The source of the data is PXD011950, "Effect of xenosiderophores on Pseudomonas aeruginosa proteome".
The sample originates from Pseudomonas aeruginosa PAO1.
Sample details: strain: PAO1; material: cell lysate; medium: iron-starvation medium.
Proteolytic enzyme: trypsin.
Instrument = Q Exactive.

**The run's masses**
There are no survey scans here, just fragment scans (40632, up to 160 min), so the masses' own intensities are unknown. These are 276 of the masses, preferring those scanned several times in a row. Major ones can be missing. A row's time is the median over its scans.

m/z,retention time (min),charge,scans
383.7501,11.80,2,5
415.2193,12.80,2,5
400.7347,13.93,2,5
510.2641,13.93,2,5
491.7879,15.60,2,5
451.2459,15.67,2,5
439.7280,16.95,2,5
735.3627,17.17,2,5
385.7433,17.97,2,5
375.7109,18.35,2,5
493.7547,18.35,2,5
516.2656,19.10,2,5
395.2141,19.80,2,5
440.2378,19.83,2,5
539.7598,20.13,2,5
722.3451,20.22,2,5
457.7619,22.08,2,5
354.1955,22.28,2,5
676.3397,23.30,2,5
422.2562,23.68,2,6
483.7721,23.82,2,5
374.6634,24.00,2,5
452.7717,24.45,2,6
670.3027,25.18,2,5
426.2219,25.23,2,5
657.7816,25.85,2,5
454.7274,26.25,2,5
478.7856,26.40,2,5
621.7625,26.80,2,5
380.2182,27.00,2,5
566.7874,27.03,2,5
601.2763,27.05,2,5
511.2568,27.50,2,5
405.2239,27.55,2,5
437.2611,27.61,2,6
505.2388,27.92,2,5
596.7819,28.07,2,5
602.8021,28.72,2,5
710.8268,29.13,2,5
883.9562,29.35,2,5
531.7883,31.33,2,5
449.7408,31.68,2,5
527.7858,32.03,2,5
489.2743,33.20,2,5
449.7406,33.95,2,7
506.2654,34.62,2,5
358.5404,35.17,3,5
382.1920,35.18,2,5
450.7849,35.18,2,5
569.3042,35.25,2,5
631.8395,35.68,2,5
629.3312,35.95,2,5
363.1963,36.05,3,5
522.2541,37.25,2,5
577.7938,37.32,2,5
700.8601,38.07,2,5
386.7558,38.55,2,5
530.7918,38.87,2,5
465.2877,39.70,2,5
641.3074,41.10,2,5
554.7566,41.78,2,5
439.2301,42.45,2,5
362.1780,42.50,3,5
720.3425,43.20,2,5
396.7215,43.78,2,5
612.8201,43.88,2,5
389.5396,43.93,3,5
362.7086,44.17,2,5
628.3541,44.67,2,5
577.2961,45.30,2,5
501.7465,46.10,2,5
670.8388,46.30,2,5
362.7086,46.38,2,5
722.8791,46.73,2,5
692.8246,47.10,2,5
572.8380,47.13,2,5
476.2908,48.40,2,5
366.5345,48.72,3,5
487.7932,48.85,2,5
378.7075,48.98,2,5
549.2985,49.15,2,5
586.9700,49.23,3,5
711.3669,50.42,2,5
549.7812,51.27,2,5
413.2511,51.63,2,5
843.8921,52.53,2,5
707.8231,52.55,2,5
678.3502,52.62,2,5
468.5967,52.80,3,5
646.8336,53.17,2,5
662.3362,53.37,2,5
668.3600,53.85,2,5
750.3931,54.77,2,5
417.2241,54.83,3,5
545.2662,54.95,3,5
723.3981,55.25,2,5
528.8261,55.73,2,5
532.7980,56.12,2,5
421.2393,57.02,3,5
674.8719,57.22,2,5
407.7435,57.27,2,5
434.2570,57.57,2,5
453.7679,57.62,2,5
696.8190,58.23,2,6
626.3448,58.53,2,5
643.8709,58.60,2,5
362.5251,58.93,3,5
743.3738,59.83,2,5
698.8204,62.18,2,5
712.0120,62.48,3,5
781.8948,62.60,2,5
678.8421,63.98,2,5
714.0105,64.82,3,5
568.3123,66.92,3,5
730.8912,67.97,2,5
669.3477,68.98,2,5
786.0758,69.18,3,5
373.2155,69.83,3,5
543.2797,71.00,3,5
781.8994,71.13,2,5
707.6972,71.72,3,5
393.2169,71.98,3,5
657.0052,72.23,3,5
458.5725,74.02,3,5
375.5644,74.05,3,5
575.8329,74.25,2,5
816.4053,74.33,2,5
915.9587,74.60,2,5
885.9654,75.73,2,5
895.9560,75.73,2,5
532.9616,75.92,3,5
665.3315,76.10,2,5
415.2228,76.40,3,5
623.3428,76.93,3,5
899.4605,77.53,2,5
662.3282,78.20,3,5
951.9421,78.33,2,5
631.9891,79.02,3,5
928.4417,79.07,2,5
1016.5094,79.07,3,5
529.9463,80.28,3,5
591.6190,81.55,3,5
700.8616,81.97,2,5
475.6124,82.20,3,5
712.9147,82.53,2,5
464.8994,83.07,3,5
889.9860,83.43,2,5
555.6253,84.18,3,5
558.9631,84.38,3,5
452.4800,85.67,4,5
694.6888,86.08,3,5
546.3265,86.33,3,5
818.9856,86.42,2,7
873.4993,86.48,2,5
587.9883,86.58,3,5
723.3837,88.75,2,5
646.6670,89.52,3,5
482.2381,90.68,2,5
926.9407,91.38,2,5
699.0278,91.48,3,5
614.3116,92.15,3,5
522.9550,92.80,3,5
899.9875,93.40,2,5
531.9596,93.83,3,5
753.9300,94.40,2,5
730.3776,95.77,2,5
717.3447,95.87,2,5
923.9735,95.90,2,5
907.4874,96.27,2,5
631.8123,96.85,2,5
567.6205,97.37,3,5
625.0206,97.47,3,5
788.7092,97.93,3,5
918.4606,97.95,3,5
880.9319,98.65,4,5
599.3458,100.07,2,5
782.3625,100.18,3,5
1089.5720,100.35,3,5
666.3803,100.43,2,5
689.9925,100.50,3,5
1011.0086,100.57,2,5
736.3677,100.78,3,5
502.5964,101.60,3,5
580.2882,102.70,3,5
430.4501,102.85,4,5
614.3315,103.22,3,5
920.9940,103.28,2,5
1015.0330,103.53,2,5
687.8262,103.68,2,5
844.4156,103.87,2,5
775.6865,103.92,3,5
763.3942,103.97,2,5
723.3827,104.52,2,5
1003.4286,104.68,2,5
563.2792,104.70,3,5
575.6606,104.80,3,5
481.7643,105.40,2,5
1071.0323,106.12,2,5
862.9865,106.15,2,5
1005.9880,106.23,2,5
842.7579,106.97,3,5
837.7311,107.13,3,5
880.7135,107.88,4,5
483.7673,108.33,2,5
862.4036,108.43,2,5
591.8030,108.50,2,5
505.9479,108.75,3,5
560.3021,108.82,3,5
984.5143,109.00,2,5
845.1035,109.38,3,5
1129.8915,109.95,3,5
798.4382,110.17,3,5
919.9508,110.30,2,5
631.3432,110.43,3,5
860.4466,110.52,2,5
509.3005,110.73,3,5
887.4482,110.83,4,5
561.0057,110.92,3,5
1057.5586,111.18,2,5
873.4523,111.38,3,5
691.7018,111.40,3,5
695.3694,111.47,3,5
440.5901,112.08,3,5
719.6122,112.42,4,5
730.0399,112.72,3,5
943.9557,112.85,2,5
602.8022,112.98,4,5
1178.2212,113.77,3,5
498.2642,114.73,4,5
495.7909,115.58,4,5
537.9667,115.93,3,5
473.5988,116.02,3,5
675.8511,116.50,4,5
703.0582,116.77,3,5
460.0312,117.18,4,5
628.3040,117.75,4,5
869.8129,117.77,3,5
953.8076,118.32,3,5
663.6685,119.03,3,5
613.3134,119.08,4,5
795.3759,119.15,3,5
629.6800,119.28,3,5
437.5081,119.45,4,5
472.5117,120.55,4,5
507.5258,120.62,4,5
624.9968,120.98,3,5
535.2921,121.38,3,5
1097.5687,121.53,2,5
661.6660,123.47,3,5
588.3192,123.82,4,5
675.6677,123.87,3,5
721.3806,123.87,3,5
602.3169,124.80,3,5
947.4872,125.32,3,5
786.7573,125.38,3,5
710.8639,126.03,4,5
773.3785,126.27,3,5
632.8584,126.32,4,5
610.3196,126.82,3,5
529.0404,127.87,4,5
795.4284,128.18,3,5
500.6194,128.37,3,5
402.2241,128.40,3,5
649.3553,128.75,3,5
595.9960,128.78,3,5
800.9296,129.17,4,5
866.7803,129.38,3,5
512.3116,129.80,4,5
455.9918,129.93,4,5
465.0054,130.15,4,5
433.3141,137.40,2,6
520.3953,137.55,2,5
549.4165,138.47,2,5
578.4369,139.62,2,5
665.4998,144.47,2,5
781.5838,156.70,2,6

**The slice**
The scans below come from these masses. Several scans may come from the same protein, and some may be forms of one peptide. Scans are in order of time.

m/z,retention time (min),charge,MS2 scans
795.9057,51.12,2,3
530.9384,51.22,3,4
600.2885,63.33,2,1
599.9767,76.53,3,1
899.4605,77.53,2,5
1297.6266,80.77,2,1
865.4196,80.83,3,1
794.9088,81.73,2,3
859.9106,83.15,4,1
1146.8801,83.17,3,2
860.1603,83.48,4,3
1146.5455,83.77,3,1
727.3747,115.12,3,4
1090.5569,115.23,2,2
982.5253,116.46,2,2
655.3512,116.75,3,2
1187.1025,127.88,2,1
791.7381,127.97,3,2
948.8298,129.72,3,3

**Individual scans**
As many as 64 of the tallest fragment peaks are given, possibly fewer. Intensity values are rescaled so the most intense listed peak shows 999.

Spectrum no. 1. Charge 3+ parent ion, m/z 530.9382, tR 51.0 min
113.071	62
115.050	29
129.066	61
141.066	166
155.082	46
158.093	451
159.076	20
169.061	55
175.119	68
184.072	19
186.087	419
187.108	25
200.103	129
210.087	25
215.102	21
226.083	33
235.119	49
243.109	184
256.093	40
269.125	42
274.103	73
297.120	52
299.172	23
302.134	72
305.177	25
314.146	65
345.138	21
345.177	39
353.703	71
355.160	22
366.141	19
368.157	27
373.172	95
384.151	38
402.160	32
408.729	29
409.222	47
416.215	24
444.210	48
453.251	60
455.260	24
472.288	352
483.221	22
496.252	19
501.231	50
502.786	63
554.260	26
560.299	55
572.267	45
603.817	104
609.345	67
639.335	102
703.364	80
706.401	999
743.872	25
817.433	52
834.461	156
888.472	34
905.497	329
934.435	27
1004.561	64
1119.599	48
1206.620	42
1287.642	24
Fragment matches:
175.12  y1 +R
472.29  y4 +PSI
609.35  y5 +H
305.18  y5(2+)
706.40  y6 +P
353.70  y6(2+)
834.46  y7 +Q
905.50  y8 +A
453.25  y8(2+)
1004.56  y9 +V
502.79  y9(2+)
1119.60  y10 +D
560.30  y10(2+)
1206.62  y11 +S
603.82  y11(2+)
639.34  y12(2+) +A
703.36  y14(2+) +GA
186.09  b2 +NA
243.11  b3 +G
314.15  b4 +A
455.26  y4-NH3
817.43  y7-NH3
408.73  y7-H2O(2+)
409.22  y7-NH3(2+)
888.47  y8-NH3
169.06  b2-NH3
226.08  b3-NH3
297.12  b4-NH3
368.16  b5-NH3
158.09  a2
129.07  int AG
141.07  int AS-H2O
159.08  int AS
187.11  int DV-CO
200.10  int AQ
215.10  int DV
235.12  int PH
256.09  int ASD-H2O
274.10  int ASD
299.17  int VAQ
302.13  int SDV
345.14  int AASD
373.17  int ASDV
Matches:
1. NAGAASDVAQPHPSIR (prob. 99%)
Protein: Ribonucleoside-diphosphate reductase (nrdA, Q9I4I1)

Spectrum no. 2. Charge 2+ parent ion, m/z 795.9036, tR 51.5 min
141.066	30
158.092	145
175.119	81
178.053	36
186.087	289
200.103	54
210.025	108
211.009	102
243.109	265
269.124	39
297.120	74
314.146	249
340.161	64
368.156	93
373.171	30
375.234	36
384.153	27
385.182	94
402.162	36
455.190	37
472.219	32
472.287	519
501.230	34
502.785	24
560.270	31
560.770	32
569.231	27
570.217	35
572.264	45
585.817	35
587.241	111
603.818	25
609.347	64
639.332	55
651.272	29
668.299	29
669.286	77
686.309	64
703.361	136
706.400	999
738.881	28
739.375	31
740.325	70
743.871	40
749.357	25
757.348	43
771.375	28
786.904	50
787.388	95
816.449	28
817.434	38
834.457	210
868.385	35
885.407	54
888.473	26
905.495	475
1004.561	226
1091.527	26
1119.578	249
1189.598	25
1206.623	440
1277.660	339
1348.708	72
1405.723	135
The same neutral mass as scan 1, in a different charge state and at about the same time. Shared peaks include that scan's y7, y8, y9, y9(2+), y11, y11(2+), y12(2+) and y14(2+).
Fragment matches:
175.12  y1 +R
375.23  y3 +SI
472.29  y4 +P
609.35  y5 +H
706.40  y6 +P
834.46  y7 +Q
905.50  y8 +A
1004.56  y9 +V
502.79  y9(2+)
1206.62  y11 +SD
603.82  y11(2+)
1277.66  y12 +A
639.33  y12(2+)
1348.71  y13 +A
1405.72  y14 +G
703.36  y14(2+)
738.88  y15(2+) +A
186.09  b2 +NA
243.11  b3 +G
314.15  b4 +A
385.18  b5 +A
472.22  b6 +S
587.24  b7 +D
686.31  b8 +V
757.35  b9 +A
885.41  b10 +Q
816.45  y7-H2O
817.43  y7-NH3
888.47  y8-NH3
1189.60  y11-NH3
297.12  b4-NH3
368.16  b5-NH3
455.19  b6-NH3
569.23  b7-H2O
570.22  b7-NH3
668.30  b8-H2O
669.29  b8-NH3
740.33  b9-NH3
868.39  b10-NH3
158.09  a2
786.90  precursor-H2O(2+)
787.39  precursor-NH3(2+)
200.10  int AQ
373.17  int ASDV
Matches:
1. NAGAASDVAQPHPSIR (prob. 99%)
Protein: Ribonucleoside-diphosphate reductase (nrdA, Q9I4I1)

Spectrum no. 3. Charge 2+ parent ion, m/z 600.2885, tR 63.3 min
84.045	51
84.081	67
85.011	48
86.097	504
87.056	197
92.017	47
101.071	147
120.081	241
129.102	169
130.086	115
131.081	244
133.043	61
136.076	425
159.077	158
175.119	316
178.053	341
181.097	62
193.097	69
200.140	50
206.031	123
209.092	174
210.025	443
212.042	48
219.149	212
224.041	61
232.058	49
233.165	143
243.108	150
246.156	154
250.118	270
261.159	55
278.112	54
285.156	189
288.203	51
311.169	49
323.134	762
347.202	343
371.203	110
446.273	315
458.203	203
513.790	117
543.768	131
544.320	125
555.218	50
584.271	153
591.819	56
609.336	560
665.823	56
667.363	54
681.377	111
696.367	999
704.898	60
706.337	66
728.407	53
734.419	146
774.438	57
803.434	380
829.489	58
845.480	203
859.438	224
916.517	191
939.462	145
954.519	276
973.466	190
Fragment matches:
175.12  y1 +R
246.16  y2 +A
347.20  y3 +T
446.27  y4 +V
609.34  y5 +Y
696.37  y6 +S
859.44  y7 +Y
973.47  y8 +N
209.09  b2-H2O
323.13  b3-H2O
84.05  imm. E-H2O
87.06  imm. N
136.08  imm. Y
Matches:
1. EPNYSYVTAR (prob. 99%)
Protein: Ribonucleoside-diphosphate reductase (nrdA, Q9I4I1)

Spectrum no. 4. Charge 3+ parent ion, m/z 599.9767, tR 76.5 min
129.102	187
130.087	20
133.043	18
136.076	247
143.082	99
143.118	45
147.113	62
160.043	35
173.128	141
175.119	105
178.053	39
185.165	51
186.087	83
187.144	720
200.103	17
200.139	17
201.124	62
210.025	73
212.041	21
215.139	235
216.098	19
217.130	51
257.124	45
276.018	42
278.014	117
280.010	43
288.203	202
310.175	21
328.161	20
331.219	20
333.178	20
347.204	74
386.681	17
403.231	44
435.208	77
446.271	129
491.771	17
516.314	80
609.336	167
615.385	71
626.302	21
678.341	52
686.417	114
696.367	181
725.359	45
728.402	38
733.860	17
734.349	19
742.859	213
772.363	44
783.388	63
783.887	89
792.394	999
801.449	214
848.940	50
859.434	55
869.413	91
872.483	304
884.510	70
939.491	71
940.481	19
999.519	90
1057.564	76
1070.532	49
Against scan 3, this peptide measures about 598.35 Da heavier. Recurring here: that scan's y1, y3, y4, y5, y6 and y7.
Fragment matches:
175.12  y1 +R
347.20  y3 +TA
446.27  y4 +V
609.34  y5 +Y
696.37  y6 +S
859.43  y7 +Y
1070.53  y9 +PN
678.34  y11(2+) +RE
742.86  y12(2+) +E
792.39  y13(2+) +V
848.94  y14(2+) +L
215.14  b2 +TL
728.40  b6
939.49  b8 +PN
733.86  y12-H2O(2+)
734.35  y12-NH3(2+)
783.39  y13-H2O(2+)
783.89  y13-NH3(2+)
187.14  a2
173.13  int VT-CO
201.12  int VT
136.08  imm. Y
Matches:
1. TLVEREPNYSYVTAR (prob. 99%)
Protein: Ribonucleoside-diphosphate reductase (nrdA, Q9I4I1)
Probably mixed in: AAGQADAVIDLR [z=2] - b2 143.08, b3 200.10, y2 288.20, b4 328.16, y3 403.23, y4 516.31, y5 615.39, y6 686.42, y7 801.45, y8 872.48, y10 1057.56

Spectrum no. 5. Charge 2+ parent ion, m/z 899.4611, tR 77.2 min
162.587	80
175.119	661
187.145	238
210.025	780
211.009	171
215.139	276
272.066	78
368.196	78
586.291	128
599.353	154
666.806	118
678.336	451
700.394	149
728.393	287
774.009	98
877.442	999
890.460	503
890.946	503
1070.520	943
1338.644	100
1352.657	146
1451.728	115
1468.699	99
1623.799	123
Same neutral mass as scan 4, at another charge. The peaks in common include that scan's b2, b6, y1, y9 and y11(2+).
Fragment matches:
175.12  y1 +R
1070.52  y9
678.34  y11(2+) +RE
215.14  b2 +TL
599.35  b5 +VER
728.39  b6 +E
1352.66  b11
1451.73  b12 +V
1623.80  b14 +TA
1338.64  y11-NH3
586.29  b10-H2O(2+)
187.15  a2
700.39  a6
890.46  precursor-H2O(2+)
890.95  precursor-NH3(2+)
Matches:
1. TLVEREPNYSYVTAR (prob. 99%)
Protein: Ribonucleoside-diphosphate reductase (nrdA, Q9I4I1)

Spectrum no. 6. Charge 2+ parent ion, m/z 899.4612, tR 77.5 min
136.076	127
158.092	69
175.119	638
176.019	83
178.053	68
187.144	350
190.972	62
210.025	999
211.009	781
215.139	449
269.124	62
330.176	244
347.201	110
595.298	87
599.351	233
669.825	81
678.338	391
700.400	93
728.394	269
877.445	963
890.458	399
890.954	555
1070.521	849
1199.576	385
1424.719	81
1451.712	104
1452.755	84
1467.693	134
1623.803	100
Same precursor as scan 5 and at about the same time. Recurring here: that scan's b2, b5, b6, b12, b14, y1, y9 and y11(2+).
Fragment matches:
175.12  y1 +R
347.20  y3 +TA
1070.52  y9
1199.58  y10 +E
678.34  y11(2+) +R
215.14  b2 +TL
599.35  b5 +VER
728.39  b6 +E
595.30  b10(2+)
1451.71  b12 +YV
1623.80  b14 +TA
158.09  y1-NH3
330.18  y3-NH3
669.83  y11-NH3(2+)
1467.69  y12-NH3
187.14  a2
700.40  a6
890.46  precursor-H2O(2+)
890.95  precursor-NH3(2+)
136.08  imm. Y
Matches:
1. TLVEREPNYSYVTAR (prob. 99%)
Protein: Ribonucleoside-diphosphate reductase (nrdA, Q9I4I1)

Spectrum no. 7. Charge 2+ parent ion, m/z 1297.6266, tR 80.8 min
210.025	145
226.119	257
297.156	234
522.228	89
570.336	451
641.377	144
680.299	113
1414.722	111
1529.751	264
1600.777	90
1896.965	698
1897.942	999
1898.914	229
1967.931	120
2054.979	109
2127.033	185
Fragment matches:
570.34  y5
641.38  y6 +A
1414.72  y14
1529.75  y15 +D
1600.78  y16 +A
1896.97  y19 +PQA
2054.98  y21 +SA
522.23  b5-H2O
680.30  b7-H2O
226.12  int PQ
297.16  int PQA
Matches:
1. ENPQASAPQAADSSQDLAATAPGQLR (prob. 90%)
Protein: Ribonucleoside-diphosphate reductase (nrdA, Q9I4I1)

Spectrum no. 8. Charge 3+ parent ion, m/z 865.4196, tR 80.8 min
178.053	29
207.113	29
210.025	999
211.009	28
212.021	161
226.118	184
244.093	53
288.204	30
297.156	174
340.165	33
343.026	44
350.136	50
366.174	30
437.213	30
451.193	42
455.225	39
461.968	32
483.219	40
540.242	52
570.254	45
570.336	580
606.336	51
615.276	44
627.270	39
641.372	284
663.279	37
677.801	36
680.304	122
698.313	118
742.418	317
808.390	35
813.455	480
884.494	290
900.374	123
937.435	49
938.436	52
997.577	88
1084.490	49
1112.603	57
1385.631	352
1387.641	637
Fragment matches:
288.20  y2 +LR
570.34  y5 +PGQ
641.37  y6 +A
742.42  y7 +T
813.46  y8 +A
884.49  y9 +A
997.58  y10 +L
1112.60  y11 +D
244.09  b2 +EN
540.24  b5 +PQA
627.27  b6 +S
698.31  b7 +A
451.19  b4-H2O
680.30  b7-H2O
226.12  int PQ
297.16  int PQA
455.23  int PQASA
483.22  int PQAAD
570.25  int PQAADS
Matches:
1. ENPQASAPQAADSSQDLAATAPGQLR (prob. 90%)
Protein: Ribonucleoside-diphosphate reductase (nrdA, Q9I4I1)

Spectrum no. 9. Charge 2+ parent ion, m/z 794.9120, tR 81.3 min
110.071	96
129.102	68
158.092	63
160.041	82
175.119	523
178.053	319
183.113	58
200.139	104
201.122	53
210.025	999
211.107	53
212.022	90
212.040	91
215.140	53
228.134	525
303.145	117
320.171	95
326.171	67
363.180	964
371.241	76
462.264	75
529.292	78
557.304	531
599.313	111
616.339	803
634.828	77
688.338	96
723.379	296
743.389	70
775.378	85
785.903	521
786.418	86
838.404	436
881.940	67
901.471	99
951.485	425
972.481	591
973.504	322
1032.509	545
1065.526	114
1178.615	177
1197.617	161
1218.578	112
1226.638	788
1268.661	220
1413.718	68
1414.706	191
Fragment matches:
175.12  y1 +R
363.18  y3 +MG
688.34  y6 +PLD
775.38  y7 +S
1032.51  y10 +GSL
1218.58  y12 +AD
215.14  b2 +IT
371.24  b3 +R
557.30  b5 +AD
901.47  b9
1226.64  b12 +PLD
1414.71  b14 +MG
158.09  y1-NH3
785.90  precursor-H2O(2+)
326.17  int PLD
Matches:
1. ITRADGSLSPLDMGR (prob. 99%)
Protein: Ribonucleoside-diphosphate reductase (nrdA, Q9I4I1)
Probably mixed in: YRAPQGALDAGLAER [z=2] - b2 320.17, y6 616.34, y12 1197.62, y13 1268.66, b14 1413.72

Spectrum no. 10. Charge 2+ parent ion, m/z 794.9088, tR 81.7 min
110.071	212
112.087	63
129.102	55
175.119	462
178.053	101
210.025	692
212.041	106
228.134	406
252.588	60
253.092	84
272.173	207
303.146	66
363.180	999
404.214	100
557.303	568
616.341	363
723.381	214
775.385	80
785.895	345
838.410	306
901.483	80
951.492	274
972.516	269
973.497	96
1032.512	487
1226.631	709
Same precursor as scan 9 and at about the same time. Recurring here: that scan's b5, b12, y1, y3 and y10.
Fragment matches:
175.12  y1 +R
363.18  y3 +MG
1032.51  y10
557.30  b5
1226.63  b12
785.90  precursor-H2O(2+)
112.09  imm. R-NH3
Matches:
1. ITRADGSLSPLDMGR (prob. 90%)
Protein: Ribonucleoside-diphosphate reductase (nrdA, Q9I4I1)

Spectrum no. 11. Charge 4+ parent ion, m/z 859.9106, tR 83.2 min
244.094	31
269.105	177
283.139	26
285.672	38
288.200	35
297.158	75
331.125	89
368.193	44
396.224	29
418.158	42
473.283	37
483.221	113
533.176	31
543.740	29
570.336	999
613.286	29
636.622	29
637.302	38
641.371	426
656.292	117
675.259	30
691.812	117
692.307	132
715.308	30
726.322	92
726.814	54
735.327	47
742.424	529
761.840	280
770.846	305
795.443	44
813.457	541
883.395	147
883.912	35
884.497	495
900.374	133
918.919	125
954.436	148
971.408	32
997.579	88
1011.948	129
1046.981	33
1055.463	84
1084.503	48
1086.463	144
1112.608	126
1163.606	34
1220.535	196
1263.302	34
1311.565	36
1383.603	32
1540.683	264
Against scan 8, this peptide measures about 842.38 Da heavier. Recurring here: scan 8's y2, y5, y6, y7, y8, y9, y10 and y11. Moved by the same mass: scan 8's b2 to 1086.46 (b9 here), b7 to 1540.68 (b14 here).
Fragment matches:
288.20  y2 +LR
473.28  y4 +GQ
570.34  y5 +P
285.67  y5(2+)
641.37  y6 +A
742.42  y7 +T
813.46  y8 +A
884.50  y9 +A
997.58  y10 +L
1112.61  y11 +D
269.11  b2 +MH
1086.46  b9
543.74  b9(2+)
1311.57  b11 +PQ
656.29  b11(2+)
691.81  b12(2+) +A
735.33  b13(2+) +S
1540.68  b14 +A
770.85  b14(2+)
883.40  b16(2+) +PQ
918.92  b17(2+) +A
954.44  b18(2+) +A
636.62  b18(3+)
1011.95  b19(2+) +D
1055.46  b20(2+) +S
1220.54  b23(2+) +SQD
795.44  y8-H2O
726.32  b13-H2O(2+)
726.81  b13-NH3(2+)
761.84  b14-H2O(2+)
244.09  int EN
283.14  int PGQ
297.16  int PQA
331.13  int SQD
368.19  int APQA
396.22  int PGQL
418.16  int DSSQ
483.22  int PQAAD
Matches:
1. MHTDTTRENPQASAPQAADSSQDLAATAPGQLR (prob. 99%)
Protein: Ribonucleoside-diphosphate reductase (nrdA, Q9I4I1)

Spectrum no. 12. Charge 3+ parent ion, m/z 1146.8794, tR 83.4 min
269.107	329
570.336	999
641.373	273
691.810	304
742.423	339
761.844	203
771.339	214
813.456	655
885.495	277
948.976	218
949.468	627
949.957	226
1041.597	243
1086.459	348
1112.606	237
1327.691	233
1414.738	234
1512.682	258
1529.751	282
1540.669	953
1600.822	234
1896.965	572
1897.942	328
Fragment matches:
570.34  y5
641.37  y6 +A
742.42  y7 +T
813.46  y8 +A
1112.61  y11 +DLA
1327.69  y13 +SQ
1414.74  y14 +S
1529.75  y15 +D
1600.82  y16 +A
1896.97  y19 +PQA
948.98  y19(2+)
269.11  b2 +MH
1086.46  b9
691.81  b12(2+) +PQA
1540.67  b14 +SA
761.84  b14-H2O(2+)
1512.68  a14
Matches:
1. MHTDTTRENPQASAPQAADSSQDLAATAPGQLR picked at isotope +2 (prob. 90%)
Protein: Ribonucleoside-diphosphate reductase (nrdA, Q9I4I1)

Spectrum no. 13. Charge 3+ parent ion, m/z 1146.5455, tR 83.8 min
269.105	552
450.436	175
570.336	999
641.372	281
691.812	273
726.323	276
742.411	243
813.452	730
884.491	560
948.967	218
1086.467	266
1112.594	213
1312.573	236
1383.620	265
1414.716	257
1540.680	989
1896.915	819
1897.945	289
Fragment matches:
570.34  y5
641.37  y6 +A
742.41  y7 +T
813.45  y8 +A
884.49  y9 +A
1112.59  y11 +DL
1414.72  y14 +SSQ
1896.92  y19
948.97  y19(2+)
269.11  b2 +MH
1086.47  b9
691.81  b12(2+) +PQA
1540.68  b14 +SA
1312.57  b25(2+)
726.32  b13-H2O(2+)
Matches:
1. MHTDTTRENPQASAPQAADSSQDLAATAPGQLR picked at isotope +1 (prob. 90%)
Protein: Ribonucleoside-diphosphate reductase (nrdA, Q9I4I1)

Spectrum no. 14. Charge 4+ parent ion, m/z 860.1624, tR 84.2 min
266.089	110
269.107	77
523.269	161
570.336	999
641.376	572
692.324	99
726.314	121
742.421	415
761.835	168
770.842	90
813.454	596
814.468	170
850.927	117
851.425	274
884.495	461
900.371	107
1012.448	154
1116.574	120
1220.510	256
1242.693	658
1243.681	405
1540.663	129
Fragment matches:
570.34  y5
641.38  y6 +A
742.42  y7 +T
813.45  y8 +A
884.50  y9 +A
269.11  b2 +MH
770.84  b14(2+)
726.31  b13-H2O(2+)
761.84  b14-H2O(2+)
Matches:
1. MHTDTTRENPQASAPQAADSSQDLAATAPGQLR picked at isotope +1 (prob. 85%)
2. other (prob. 15%)
Protein: Ribonucleoside-diphosphate reductase (nrdA, Q9I4I1)

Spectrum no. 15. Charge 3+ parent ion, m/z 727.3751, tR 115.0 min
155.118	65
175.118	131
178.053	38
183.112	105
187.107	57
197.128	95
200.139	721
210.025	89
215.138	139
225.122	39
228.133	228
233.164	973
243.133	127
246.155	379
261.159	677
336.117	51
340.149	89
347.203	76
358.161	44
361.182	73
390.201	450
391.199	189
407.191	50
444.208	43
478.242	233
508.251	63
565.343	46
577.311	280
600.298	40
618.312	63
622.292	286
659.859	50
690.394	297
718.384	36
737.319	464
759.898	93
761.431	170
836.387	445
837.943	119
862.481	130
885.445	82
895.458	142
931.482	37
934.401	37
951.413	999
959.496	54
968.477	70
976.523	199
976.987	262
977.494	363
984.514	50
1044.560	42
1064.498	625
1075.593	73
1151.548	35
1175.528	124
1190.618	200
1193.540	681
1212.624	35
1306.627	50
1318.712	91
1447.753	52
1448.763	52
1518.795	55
Fragment matches:
175.12  y1 +R
246.16  y2 +A
347.20  y3 +T
478.24  y4 +M
577.31  y5 +V
690.39  y6 +L
761.43  y7 +A
862.48  y8 +T
976.52  y9 +N
1075.59  y10 +V
1190.62  y11 +D
1318.71  y12 +K
659.86  y12(2+)
1447.75  y13 +E
1518.80  y14 +A
759.90  y14(2+)
837.94  y16(2+) +GV
895.46  y17(2+) +D
976.99  y18(2+) +Y
228.13  b2 +NL
391.20  b3 +Y
959.50  y9-NH3
968.48  y18-NH3(2+)
200.14  a2
336.12  int YDG
444.21  int AEKD
977.49  y18(2+) 13C
1448.76  y13 13C
Matches:
1. NLYDGVAEKDVNTALVMTAR (prob. 99%)
Protein: Ribonucleoside-diphosphate reductase (nrdA, Q9I4I1)
Probably mixed in: FLEIDVDNFDAR [z=2] - b2 261.16, y3 361.18, b3 390.20, y4 508.25, b5 618.31, y5 622.29, y6 737.32, y7 836.39, y8 951.41, y9 1064.50, y10 1193.54, y11 1306.63

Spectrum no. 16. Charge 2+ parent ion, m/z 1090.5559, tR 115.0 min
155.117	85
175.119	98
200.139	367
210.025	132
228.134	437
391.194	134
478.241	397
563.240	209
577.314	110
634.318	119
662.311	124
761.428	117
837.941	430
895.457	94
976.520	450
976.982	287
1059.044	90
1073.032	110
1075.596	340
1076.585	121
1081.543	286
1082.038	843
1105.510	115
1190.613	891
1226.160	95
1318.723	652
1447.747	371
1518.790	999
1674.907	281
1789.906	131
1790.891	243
The same neutral mass as scan 15, in a different charge state and at about the same time. Recurring here: that scan's y10, y11, y12, y13, y14, y16(2+), y17(2+) and y18(2+).
Fragment matches:
175.12  y1 +R
478.24  y4 +MTA
577.31  y5 +V
761.43  y7 +AL
976.52  y9 +NT
1075.60  y10 +V
1190.61  y11 +D
1318.72  y12 +K
1447.75  y13 +E
1518.79  y14 +A
837.94  y16(2+) +GV
1789.91  y17 +D
895.46  y17(2+)
976.98  y18(2+) +Y
228.13  b2 +NL
391.19  b3 +Y
563.24  b5 +DG
662.31  b6 +V
1105.51  b10
200.14  a2
634.32  a6
1081.54  precursor-H2O(2+)
1082.04  precursor-NH3(2+)
Matches:
1. NLYDGVAEKDVNTALVMTAR (prob. 99%)
Protein: Ribonucleoside-diphosphate reductase (nrdA, Q9I4I1)

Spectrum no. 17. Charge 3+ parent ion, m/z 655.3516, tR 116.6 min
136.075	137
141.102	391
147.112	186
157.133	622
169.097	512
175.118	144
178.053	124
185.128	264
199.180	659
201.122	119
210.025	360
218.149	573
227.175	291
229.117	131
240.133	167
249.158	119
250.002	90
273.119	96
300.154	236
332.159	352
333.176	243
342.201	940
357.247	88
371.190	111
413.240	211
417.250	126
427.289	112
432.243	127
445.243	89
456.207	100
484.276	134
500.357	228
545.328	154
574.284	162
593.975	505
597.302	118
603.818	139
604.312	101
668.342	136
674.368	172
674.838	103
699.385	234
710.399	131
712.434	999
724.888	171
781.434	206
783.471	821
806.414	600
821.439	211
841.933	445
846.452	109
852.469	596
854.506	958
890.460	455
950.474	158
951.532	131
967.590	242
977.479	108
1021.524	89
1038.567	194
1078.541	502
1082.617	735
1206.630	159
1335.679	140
Fragment matches:
147.11  y1 +K
218.15  y2 +A
333.18  y3 +D
432.24  y4 +V
545.33  y5 +L
674.37  y6 +E
821.44  y7 +F
950.47  y8 +E
1021.52  y9 +A
1078.54  y10 +G
1206.63  y11 +K
603.82  y11(2+)
1335.68  y12 +E
668.34  y12(2+)
724.89  y13(2+) +I
806.41  y14(2+) +Y
841.93  y15(2+) +A
890.46  y16(2+) +P
593.98  y16(3+)
185.13  b2 +AL
201.12  y2-NH3
157.13  a2
332.16  int PAY
445.24  int LPAY
574.28  int PAYIE
136.08  imm. Y
Matches:
1. ALPAYIEKGAEFELVDAK (prob. 99%)
Protein: Ribonucleoside-diphosphate reductase (nrdA, Q9I4I1)
Probably mixed in: LLDLAAPDIIVR [z=2] - y1 175.12, b2 227.18, b3 342.20, y4 500.36, y6 712.43, y7 783.47, y8 854.51, y9 967.59, y10 1082.62

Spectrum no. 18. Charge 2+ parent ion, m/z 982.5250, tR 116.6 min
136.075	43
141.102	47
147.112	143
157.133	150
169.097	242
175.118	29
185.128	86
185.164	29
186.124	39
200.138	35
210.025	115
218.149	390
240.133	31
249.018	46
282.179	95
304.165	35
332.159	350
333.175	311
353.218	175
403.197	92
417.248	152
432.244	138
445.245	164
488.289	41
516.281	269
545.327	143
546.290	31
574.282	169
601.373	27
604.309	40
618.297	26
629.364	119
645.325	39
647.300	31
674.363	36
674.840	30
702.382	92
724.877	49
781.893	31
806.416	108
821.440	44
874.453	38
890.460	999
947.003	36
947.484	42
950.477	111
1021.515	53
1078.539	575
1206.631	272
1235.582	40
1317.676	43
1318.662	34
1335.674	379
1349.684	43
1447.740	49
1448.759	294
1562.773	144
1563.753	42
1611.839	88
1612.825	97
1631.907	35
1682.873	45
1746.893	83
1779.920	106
The same neutral mass as scan 17, at another charge and at about the same time. The peaks in common include that scan's y8, y9, y10, y11, y12, y13(2+), y14(2+) and y16(2+).
Fragment matches:
147.11  y1 +K
218.15  y2 +A
333.18  y3 +D
432.24  y4 +V
545.33  y5 +L
674.36  y6 +E
821.44  y7 +F
950.48  y8 +E
1021.52  y9 +A
1078.54  y10 +G
1206.63  y11 +K
1335.67  y12 +E
1448.76  y13 +I
724.88  y13(2+)
1611.84  y14 +Y
806.42  y14(2+)
1682.87  y15 +A
1779.92  y16 +P
890.46  y16(2+)
947.00  y17(2+) +L
185.13  b2 +AL
282.18  b3 +P
353.22  b4 +A
516.28  b5 +Y
629.36  b6 +I
1746.89  b16
200.14  y2-H2O
1317.68  y12-H2O
1318.66  y12-NH3
157.13  a2
488.29  a5
601.37  a6
141.10  int PA-CO
169.10  int PA
186.12  int KG
332.16  int PAY
445.25  int LPAY
574.28  int PAYIE
702.38  int PAYIEK
136.08  imm. Y
Matches:
1. ALPAYIEKGAEFELVDAK (prob. 99%)
Protein: Ribonucleoside-diphosphate reductase (nrdA, Q9I4I1)

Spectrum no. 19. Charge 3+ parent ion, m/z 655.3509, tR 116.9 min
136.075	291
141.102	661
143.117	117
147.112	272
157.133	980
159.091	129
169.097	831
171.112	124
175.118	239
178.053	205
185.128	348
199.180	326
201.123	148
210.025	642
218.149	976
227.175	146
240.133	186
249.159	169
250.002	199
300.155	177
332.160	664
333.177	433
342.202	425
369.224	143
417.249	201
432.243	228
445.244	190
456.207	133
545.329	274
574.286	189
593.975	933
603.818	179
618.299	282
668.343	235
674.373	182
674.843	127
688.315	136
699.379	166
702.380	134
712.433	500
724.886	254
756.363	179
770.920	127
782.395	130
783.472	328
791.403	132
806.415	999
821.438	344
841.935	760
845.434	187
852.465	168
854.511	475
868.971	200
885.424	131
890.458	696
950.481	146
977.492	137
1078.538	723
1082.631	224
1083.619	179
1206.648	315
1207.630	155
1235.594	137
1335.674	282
The same precursor as scan 17 and at about the same time. The peaks in common include that scan's y11(2+), y12, y12(2+), y13(2+), y14(2+), y15(2+), y16(2+) and y16(3+).
Fragment matches:
147.11  y1 +K
218.15  y2 +A
333.18  y3 +D
432.24  y4 +V
545.33  y5 +L
674.37  y6 +E
821.44  y7 +F
950.48  y8 +E
1078.54  y10 +GA
1206.65  y11 +K
603.82  y11(2+)
1335.67  y12 +E
668.34  y12(2+)
724.89  y13(2+) +I
806.42  y14(2+) +Y
841.94  y15(2+) +A
890.46  y16(2+) +P
593.98  y16(3+)
185.13  b2 +AL
201.12  y2-NH3
157.13  a2
141.10  int PA-CO
169.10  int PA
332.16  int PAY
342.20  int ELV
445.24  int LPAY
574.29  int PAYIE
702.38  int PAYIEK
136.08  imm. Y
Matches:
1. ALPAYIEKGAEFELVDAK (prob. 99%)
Protein: Ribonucleoside-diphosphate reductase (nrdA, Q9I4I1)

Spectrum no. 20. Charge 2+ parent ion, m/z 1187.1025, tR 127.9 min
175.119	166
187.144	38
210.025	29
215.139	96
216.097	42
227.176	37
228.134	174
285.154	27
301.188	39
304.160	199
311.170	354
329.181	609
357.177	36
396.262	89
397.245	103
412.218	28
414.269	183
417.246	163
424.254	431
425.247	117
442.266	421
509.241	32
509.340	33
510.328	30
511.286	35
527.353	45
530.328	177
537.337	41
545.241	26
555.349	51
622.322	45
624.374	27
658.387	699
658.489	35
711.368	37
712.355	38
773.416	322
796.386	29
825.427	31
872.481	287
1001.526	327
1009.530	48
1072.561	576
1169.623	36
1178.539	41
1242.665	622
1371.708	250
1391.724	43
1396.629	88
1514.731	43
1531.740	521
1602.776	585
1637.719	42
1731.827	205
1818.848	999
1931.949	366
Fragment matches:
175.12  y1 +R
304.16  y2 +E
417.25  y3 +I
530.33  y4 +L
658.39  y6 +GA
773.42  y7 +D
872.48  y8 +V
1001.53  y9 +E
1072.56  y10 +A
1242.67  y12 +GL
1371.71  y13 +E
1531.74  y14 +C[Carbamidomethyl]
1602.78  y15 +A
1731.83  y16 +E
1818.85  y17 +S
1931.95  y18 +I
228.13  b2 +LN
329.18  b3 +T
442.27  b4 +I
555.35  b5 +I
311.17  b3-H2O
424.25  b4-H2O
537.34  b5-H2O
624.37  b6-H2O
825.43  b8-NH3
301.19  a3
414.27  a4
527.35  a5
187.14  int TI-CO
215.14  int TI
216.10  int NT
227.18  int II
357.18  int DGAL
Matches:
1. LNTIISEAC[Carbamidomethyl]EGLAEVDGALIER (prob. 99%)
Protein: Ribonucleoside-diphosphate reductase (nrdA, Q9I4I1)

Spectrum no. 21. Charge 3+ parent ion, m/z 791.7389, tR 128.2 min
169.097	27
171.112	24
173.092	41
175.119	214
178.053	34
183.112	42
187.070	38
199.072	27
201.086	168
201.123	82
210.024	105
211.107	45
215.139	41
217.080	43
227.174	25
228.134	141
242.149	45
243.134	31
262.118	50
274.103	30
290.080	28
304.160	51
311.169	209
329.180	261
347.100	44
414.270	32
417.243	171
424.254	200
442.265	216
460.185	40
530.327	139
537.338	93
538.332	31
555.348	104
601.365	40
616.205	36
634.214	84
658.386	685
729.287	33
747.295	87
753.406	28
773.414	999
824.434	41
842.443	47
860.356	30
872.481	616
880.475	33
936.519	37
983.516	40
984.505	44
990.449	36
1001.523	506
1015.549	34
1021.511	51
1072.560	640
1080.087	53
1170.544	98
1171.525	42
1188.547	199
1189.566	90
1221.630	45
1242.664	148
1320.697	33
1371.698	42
Same neutral mass as scan 20, in a different charge state and at about the same time. The peaks in common include scan 20's y4, y6, y7, y8, y9, y10, y12 and y13.
Fragment matches:
175.12  y1 +R
304.16  y2 +E
417.24  y3 +I
530.33  y4 +L
601.37  y5 +A
658.39  y6 +G
773.41  y7 +D
872.48  y8 +V
1001.52  y9 +E
1072.56  y10 +A
1242.66  y12 +GL
1371.70  y13 +E
228.13  b2 +LN
329.18  b3 +T
442.27  b4 +I
555.35  b5 +I
1188.55  b11
983.52  y9-H2O
984.51  y9-NH3
211.11  b2-NH3
311.17  b3-H2O
424.25  b4-H2O
537.34  b5-H2O
753.41  b7-H2O
1170.54  b11-H2O
1171.53  b11-NH3
414.27  a4
171.11  int GL
173.09  int EA-CO
183.11  int IS-H2O
187.07  int EG
199.07  int SE-H2O
201.09  int EA
201.12  int IS
215.14  int TI
217.08  int SE
227.17  int II
242.15  int GLA
243.13  int IE
290.08  int C[Carbamidomethyl]E
347.10  int C[Carbamidomethyl]EG
460.19  int C[Carbamidomethyl]EGL
Matches:
1. LNTIISEAC[Carbamidomethyl]EGLAEVDGALIER (prob. 99%)
Protein: Ribonucleoside-diphosphate reductase (nrdA, Q9I4I1)

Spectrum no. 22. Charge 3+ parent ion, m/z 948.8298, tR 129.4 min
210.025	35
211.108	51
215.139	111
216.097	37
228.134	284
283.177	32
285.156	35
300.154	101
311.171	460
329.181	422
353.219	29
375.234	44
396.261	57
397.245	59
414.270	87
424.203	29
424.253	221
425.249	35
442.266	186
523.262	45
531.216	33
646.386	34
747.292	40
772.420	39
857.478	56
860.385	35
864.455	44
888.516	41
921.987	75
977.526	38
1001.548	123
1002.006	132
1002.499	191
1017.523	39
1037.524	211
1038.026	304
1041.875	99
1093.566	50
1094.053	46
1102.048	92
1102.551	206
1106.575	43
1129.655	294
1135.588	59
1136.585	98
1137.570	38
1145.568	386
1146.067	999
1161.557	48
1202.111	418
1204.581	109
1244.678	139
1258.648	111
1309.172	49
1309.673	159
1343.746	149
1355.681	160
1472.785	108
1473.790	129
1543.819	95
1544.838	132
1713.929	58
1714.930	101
Against scan 21, the neutral mass is about 471.27 Da heavier. Shared peaks include scan 21's b2, b3 and b4. Shifted by that mass: that scan's y1 to 646.39 (y5 here), y3 to 888.52 (y7 here), y6 to 1129.66 (y10 here), y7 to 1244.68 (y11 here), y8 to 1343.75 (y12 here).
Fragment matches:
646.39  y5
888.52  y7 +IE
1129.66  y10 +GAL
1244.68  y11 +D
1343.75  y12 +V
1472.79  y13 +E
1543.82  y14 +A
772.42  y14(2+)
1713.93  y16 +GL
857.48  y16(2+)
921.99  y17(2+) +E
1002.01  y18(2+) +C[Carbamidomethyl]
1037.52  y19(2+) +A
1102.05  y20(2+) +E
1145.57  y21(2+) +S
1202.11  y22(2+) +I
1258.65  y23(2+) +I
1309.17  y24(2+) +T
228.13  b2 +LN
329.18  b3 +T
442.27  b4 +I
1002.50  b9
211.11  b2-NH3
311.17  b3-H2O
424.25  b4-H2O
414.27  a4
215.14  int TI
216.10  int NT
300.15  int EGL
1038.03  y19(2+) 13C
1102.55  y20(2+) 13C
1146.07  y21(2+) 13C
1473.79  y13 13C
1714.93  y16 13C
Matches:
1. LNTIISEAC[Carbamidomethyl]EGLAEVDGALIERETLK (prob. 99%)
Protein: Ribonucleoside-diphosphate reductase (nrdA, Q9I4I1)

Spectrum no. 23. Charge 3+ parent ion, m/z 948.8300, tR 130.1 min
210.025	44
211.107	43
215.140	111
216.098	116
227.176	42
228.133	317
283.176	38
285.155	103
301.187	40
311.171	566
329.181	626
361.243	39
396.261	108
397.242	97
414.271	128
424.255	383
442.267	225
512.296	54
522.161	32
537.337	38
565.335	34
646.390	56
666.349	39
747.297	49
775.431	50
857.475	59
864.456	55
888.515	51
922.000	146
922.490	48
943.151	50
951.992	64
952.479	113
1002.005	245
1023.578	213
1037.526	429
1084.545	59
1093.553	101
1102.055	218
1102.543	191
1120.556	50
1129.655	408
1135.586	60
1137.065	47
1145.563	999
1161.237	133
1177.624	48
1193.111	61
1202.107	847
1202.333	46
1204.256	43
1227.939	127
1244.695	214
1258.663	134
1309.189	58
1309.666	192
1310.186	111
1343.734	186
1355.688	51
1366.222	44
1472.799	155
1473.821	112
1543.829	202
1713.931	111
The same precursor as scan 22. The peaks in common include scan 22's y17(2+), y18(2+), y19(2+), y20(2+), y21(2+), y22(2+), y23(2+) and y24(2+).
Fragment matches:
361.24  y3 +TLK
646.39  y5 +RE
775.43  y6 +E
888.52  y7 +I
1129.66  y10 +GAL
565.34  y10(2+)
1244.70  y11 +D
1343.73  y12 +V
1472.80  y13 +E
1543.83  y14 +A
1713.93  y16 +GL
857.48  y16(2+)
922.00  y17(2+) +E
1002.01  y18(2+) +C[Carbamidomethyl]
1037.53  y19(2+) +A
1102.06  y20(2+) +E
1145.56  y21(2+) +S
1202.11  y22(2+) +I
1258.66  y23(2+) +I
1309.19  y24(2+) +T
228.13  b2 +LN
329.18  b3 +T
442.27  b4 +I
1093.55  y20-NH3(2+)
1137.07  y21-NH3(2+)
1193.11  y22-H2O(2+)
211.11  b2-NH3
311.17  b3-H2O
424.26  b4-H2O
537.34  b5-H2O
301.19  a3
414.27  a4
943.15  precursor-NH3(3+)
215.14  int TI
216.10  int NT
227.18  int II
Matches:
1. LNTIISEAC[Carbamidomethyl]EGLAEVDGALIERETLK (prob. 99%)
Protein: Ribonucleoside-diphosphate reductase (nrdA, Q9I4I1)

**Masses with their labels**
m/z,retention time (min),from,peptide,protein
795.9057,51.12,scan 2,NAGAASDVAQPHPSIR,nrdA
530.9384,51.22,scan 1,NAGAASDVAQPHPSIR,nrdA
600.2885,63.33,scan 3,EPNYSYVTAR,nrdA
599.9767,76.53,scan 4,TLVEREPNYSYVTAR,nrdA
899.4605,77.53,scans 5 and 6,TLVEREPNYSYVTAR,nrdA
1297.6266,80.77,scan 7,ENPQASAPQAADSSQDLAATAPGQLR,nrdA
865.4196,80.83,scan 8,ENPQASAPQAADSSQDLAATAPGQLR,nrdA
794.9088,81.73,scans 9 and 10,ITRADGSLSPLDMGR,nrdA
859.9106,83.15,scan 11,MHTDTTRENPQASAPQAADSSQDLAATAPGQLR,nrdA
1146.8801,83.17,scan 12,MHTDTTRENPQASAPQAADSSQDLAATAPGQLR picked at isotope +2,nrdA
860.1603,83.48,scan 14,MHTDTTRENPQASAPQAADSSQDLAATAPGQLR picked at isotope +1,nrdA
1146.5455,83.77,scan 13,MHTDTTRENPQASAPQAADSSQDLAATAPGQLR picked at isotope +1,nrdA
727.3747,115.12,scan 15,NLYDGVAEKDVNTALVMTAR,nrdA
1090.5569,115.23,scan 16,NLYDGVAEKDVNTALVMTAR,nrdA
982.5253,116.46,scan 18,ALPAYIEKGAEFELVDAK,nrdA
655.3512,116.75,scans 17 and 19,ALPAYIEKGAEFELVDAK,nrdA
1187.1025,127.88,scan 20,LNTIISEAC[Carbamidomethyl]EGLAEVDGALIER,nrdA
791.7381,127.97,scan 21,LNTIISEAC[Carbamidomethyl]EGLAEVDGALIER,nrdA
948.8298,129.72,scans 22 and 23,LNTIISEAC[Carbamidomethyl]EGLAEVDGALIERETLK,nrdA

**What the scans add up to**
- Scans 1, 2, 3, 4, 5, 6, 7, 8, 9, 10, 11, 12, 13, 14, 15, 16, 17, 18, 19, 20, 21, 22 and 23: 10 peptides of Ribonucleoside-diphosphate reductase (nrdA, Q9I4I1). These scans cover residues 1-33, 134-225 and 257-274 of its 963 residues.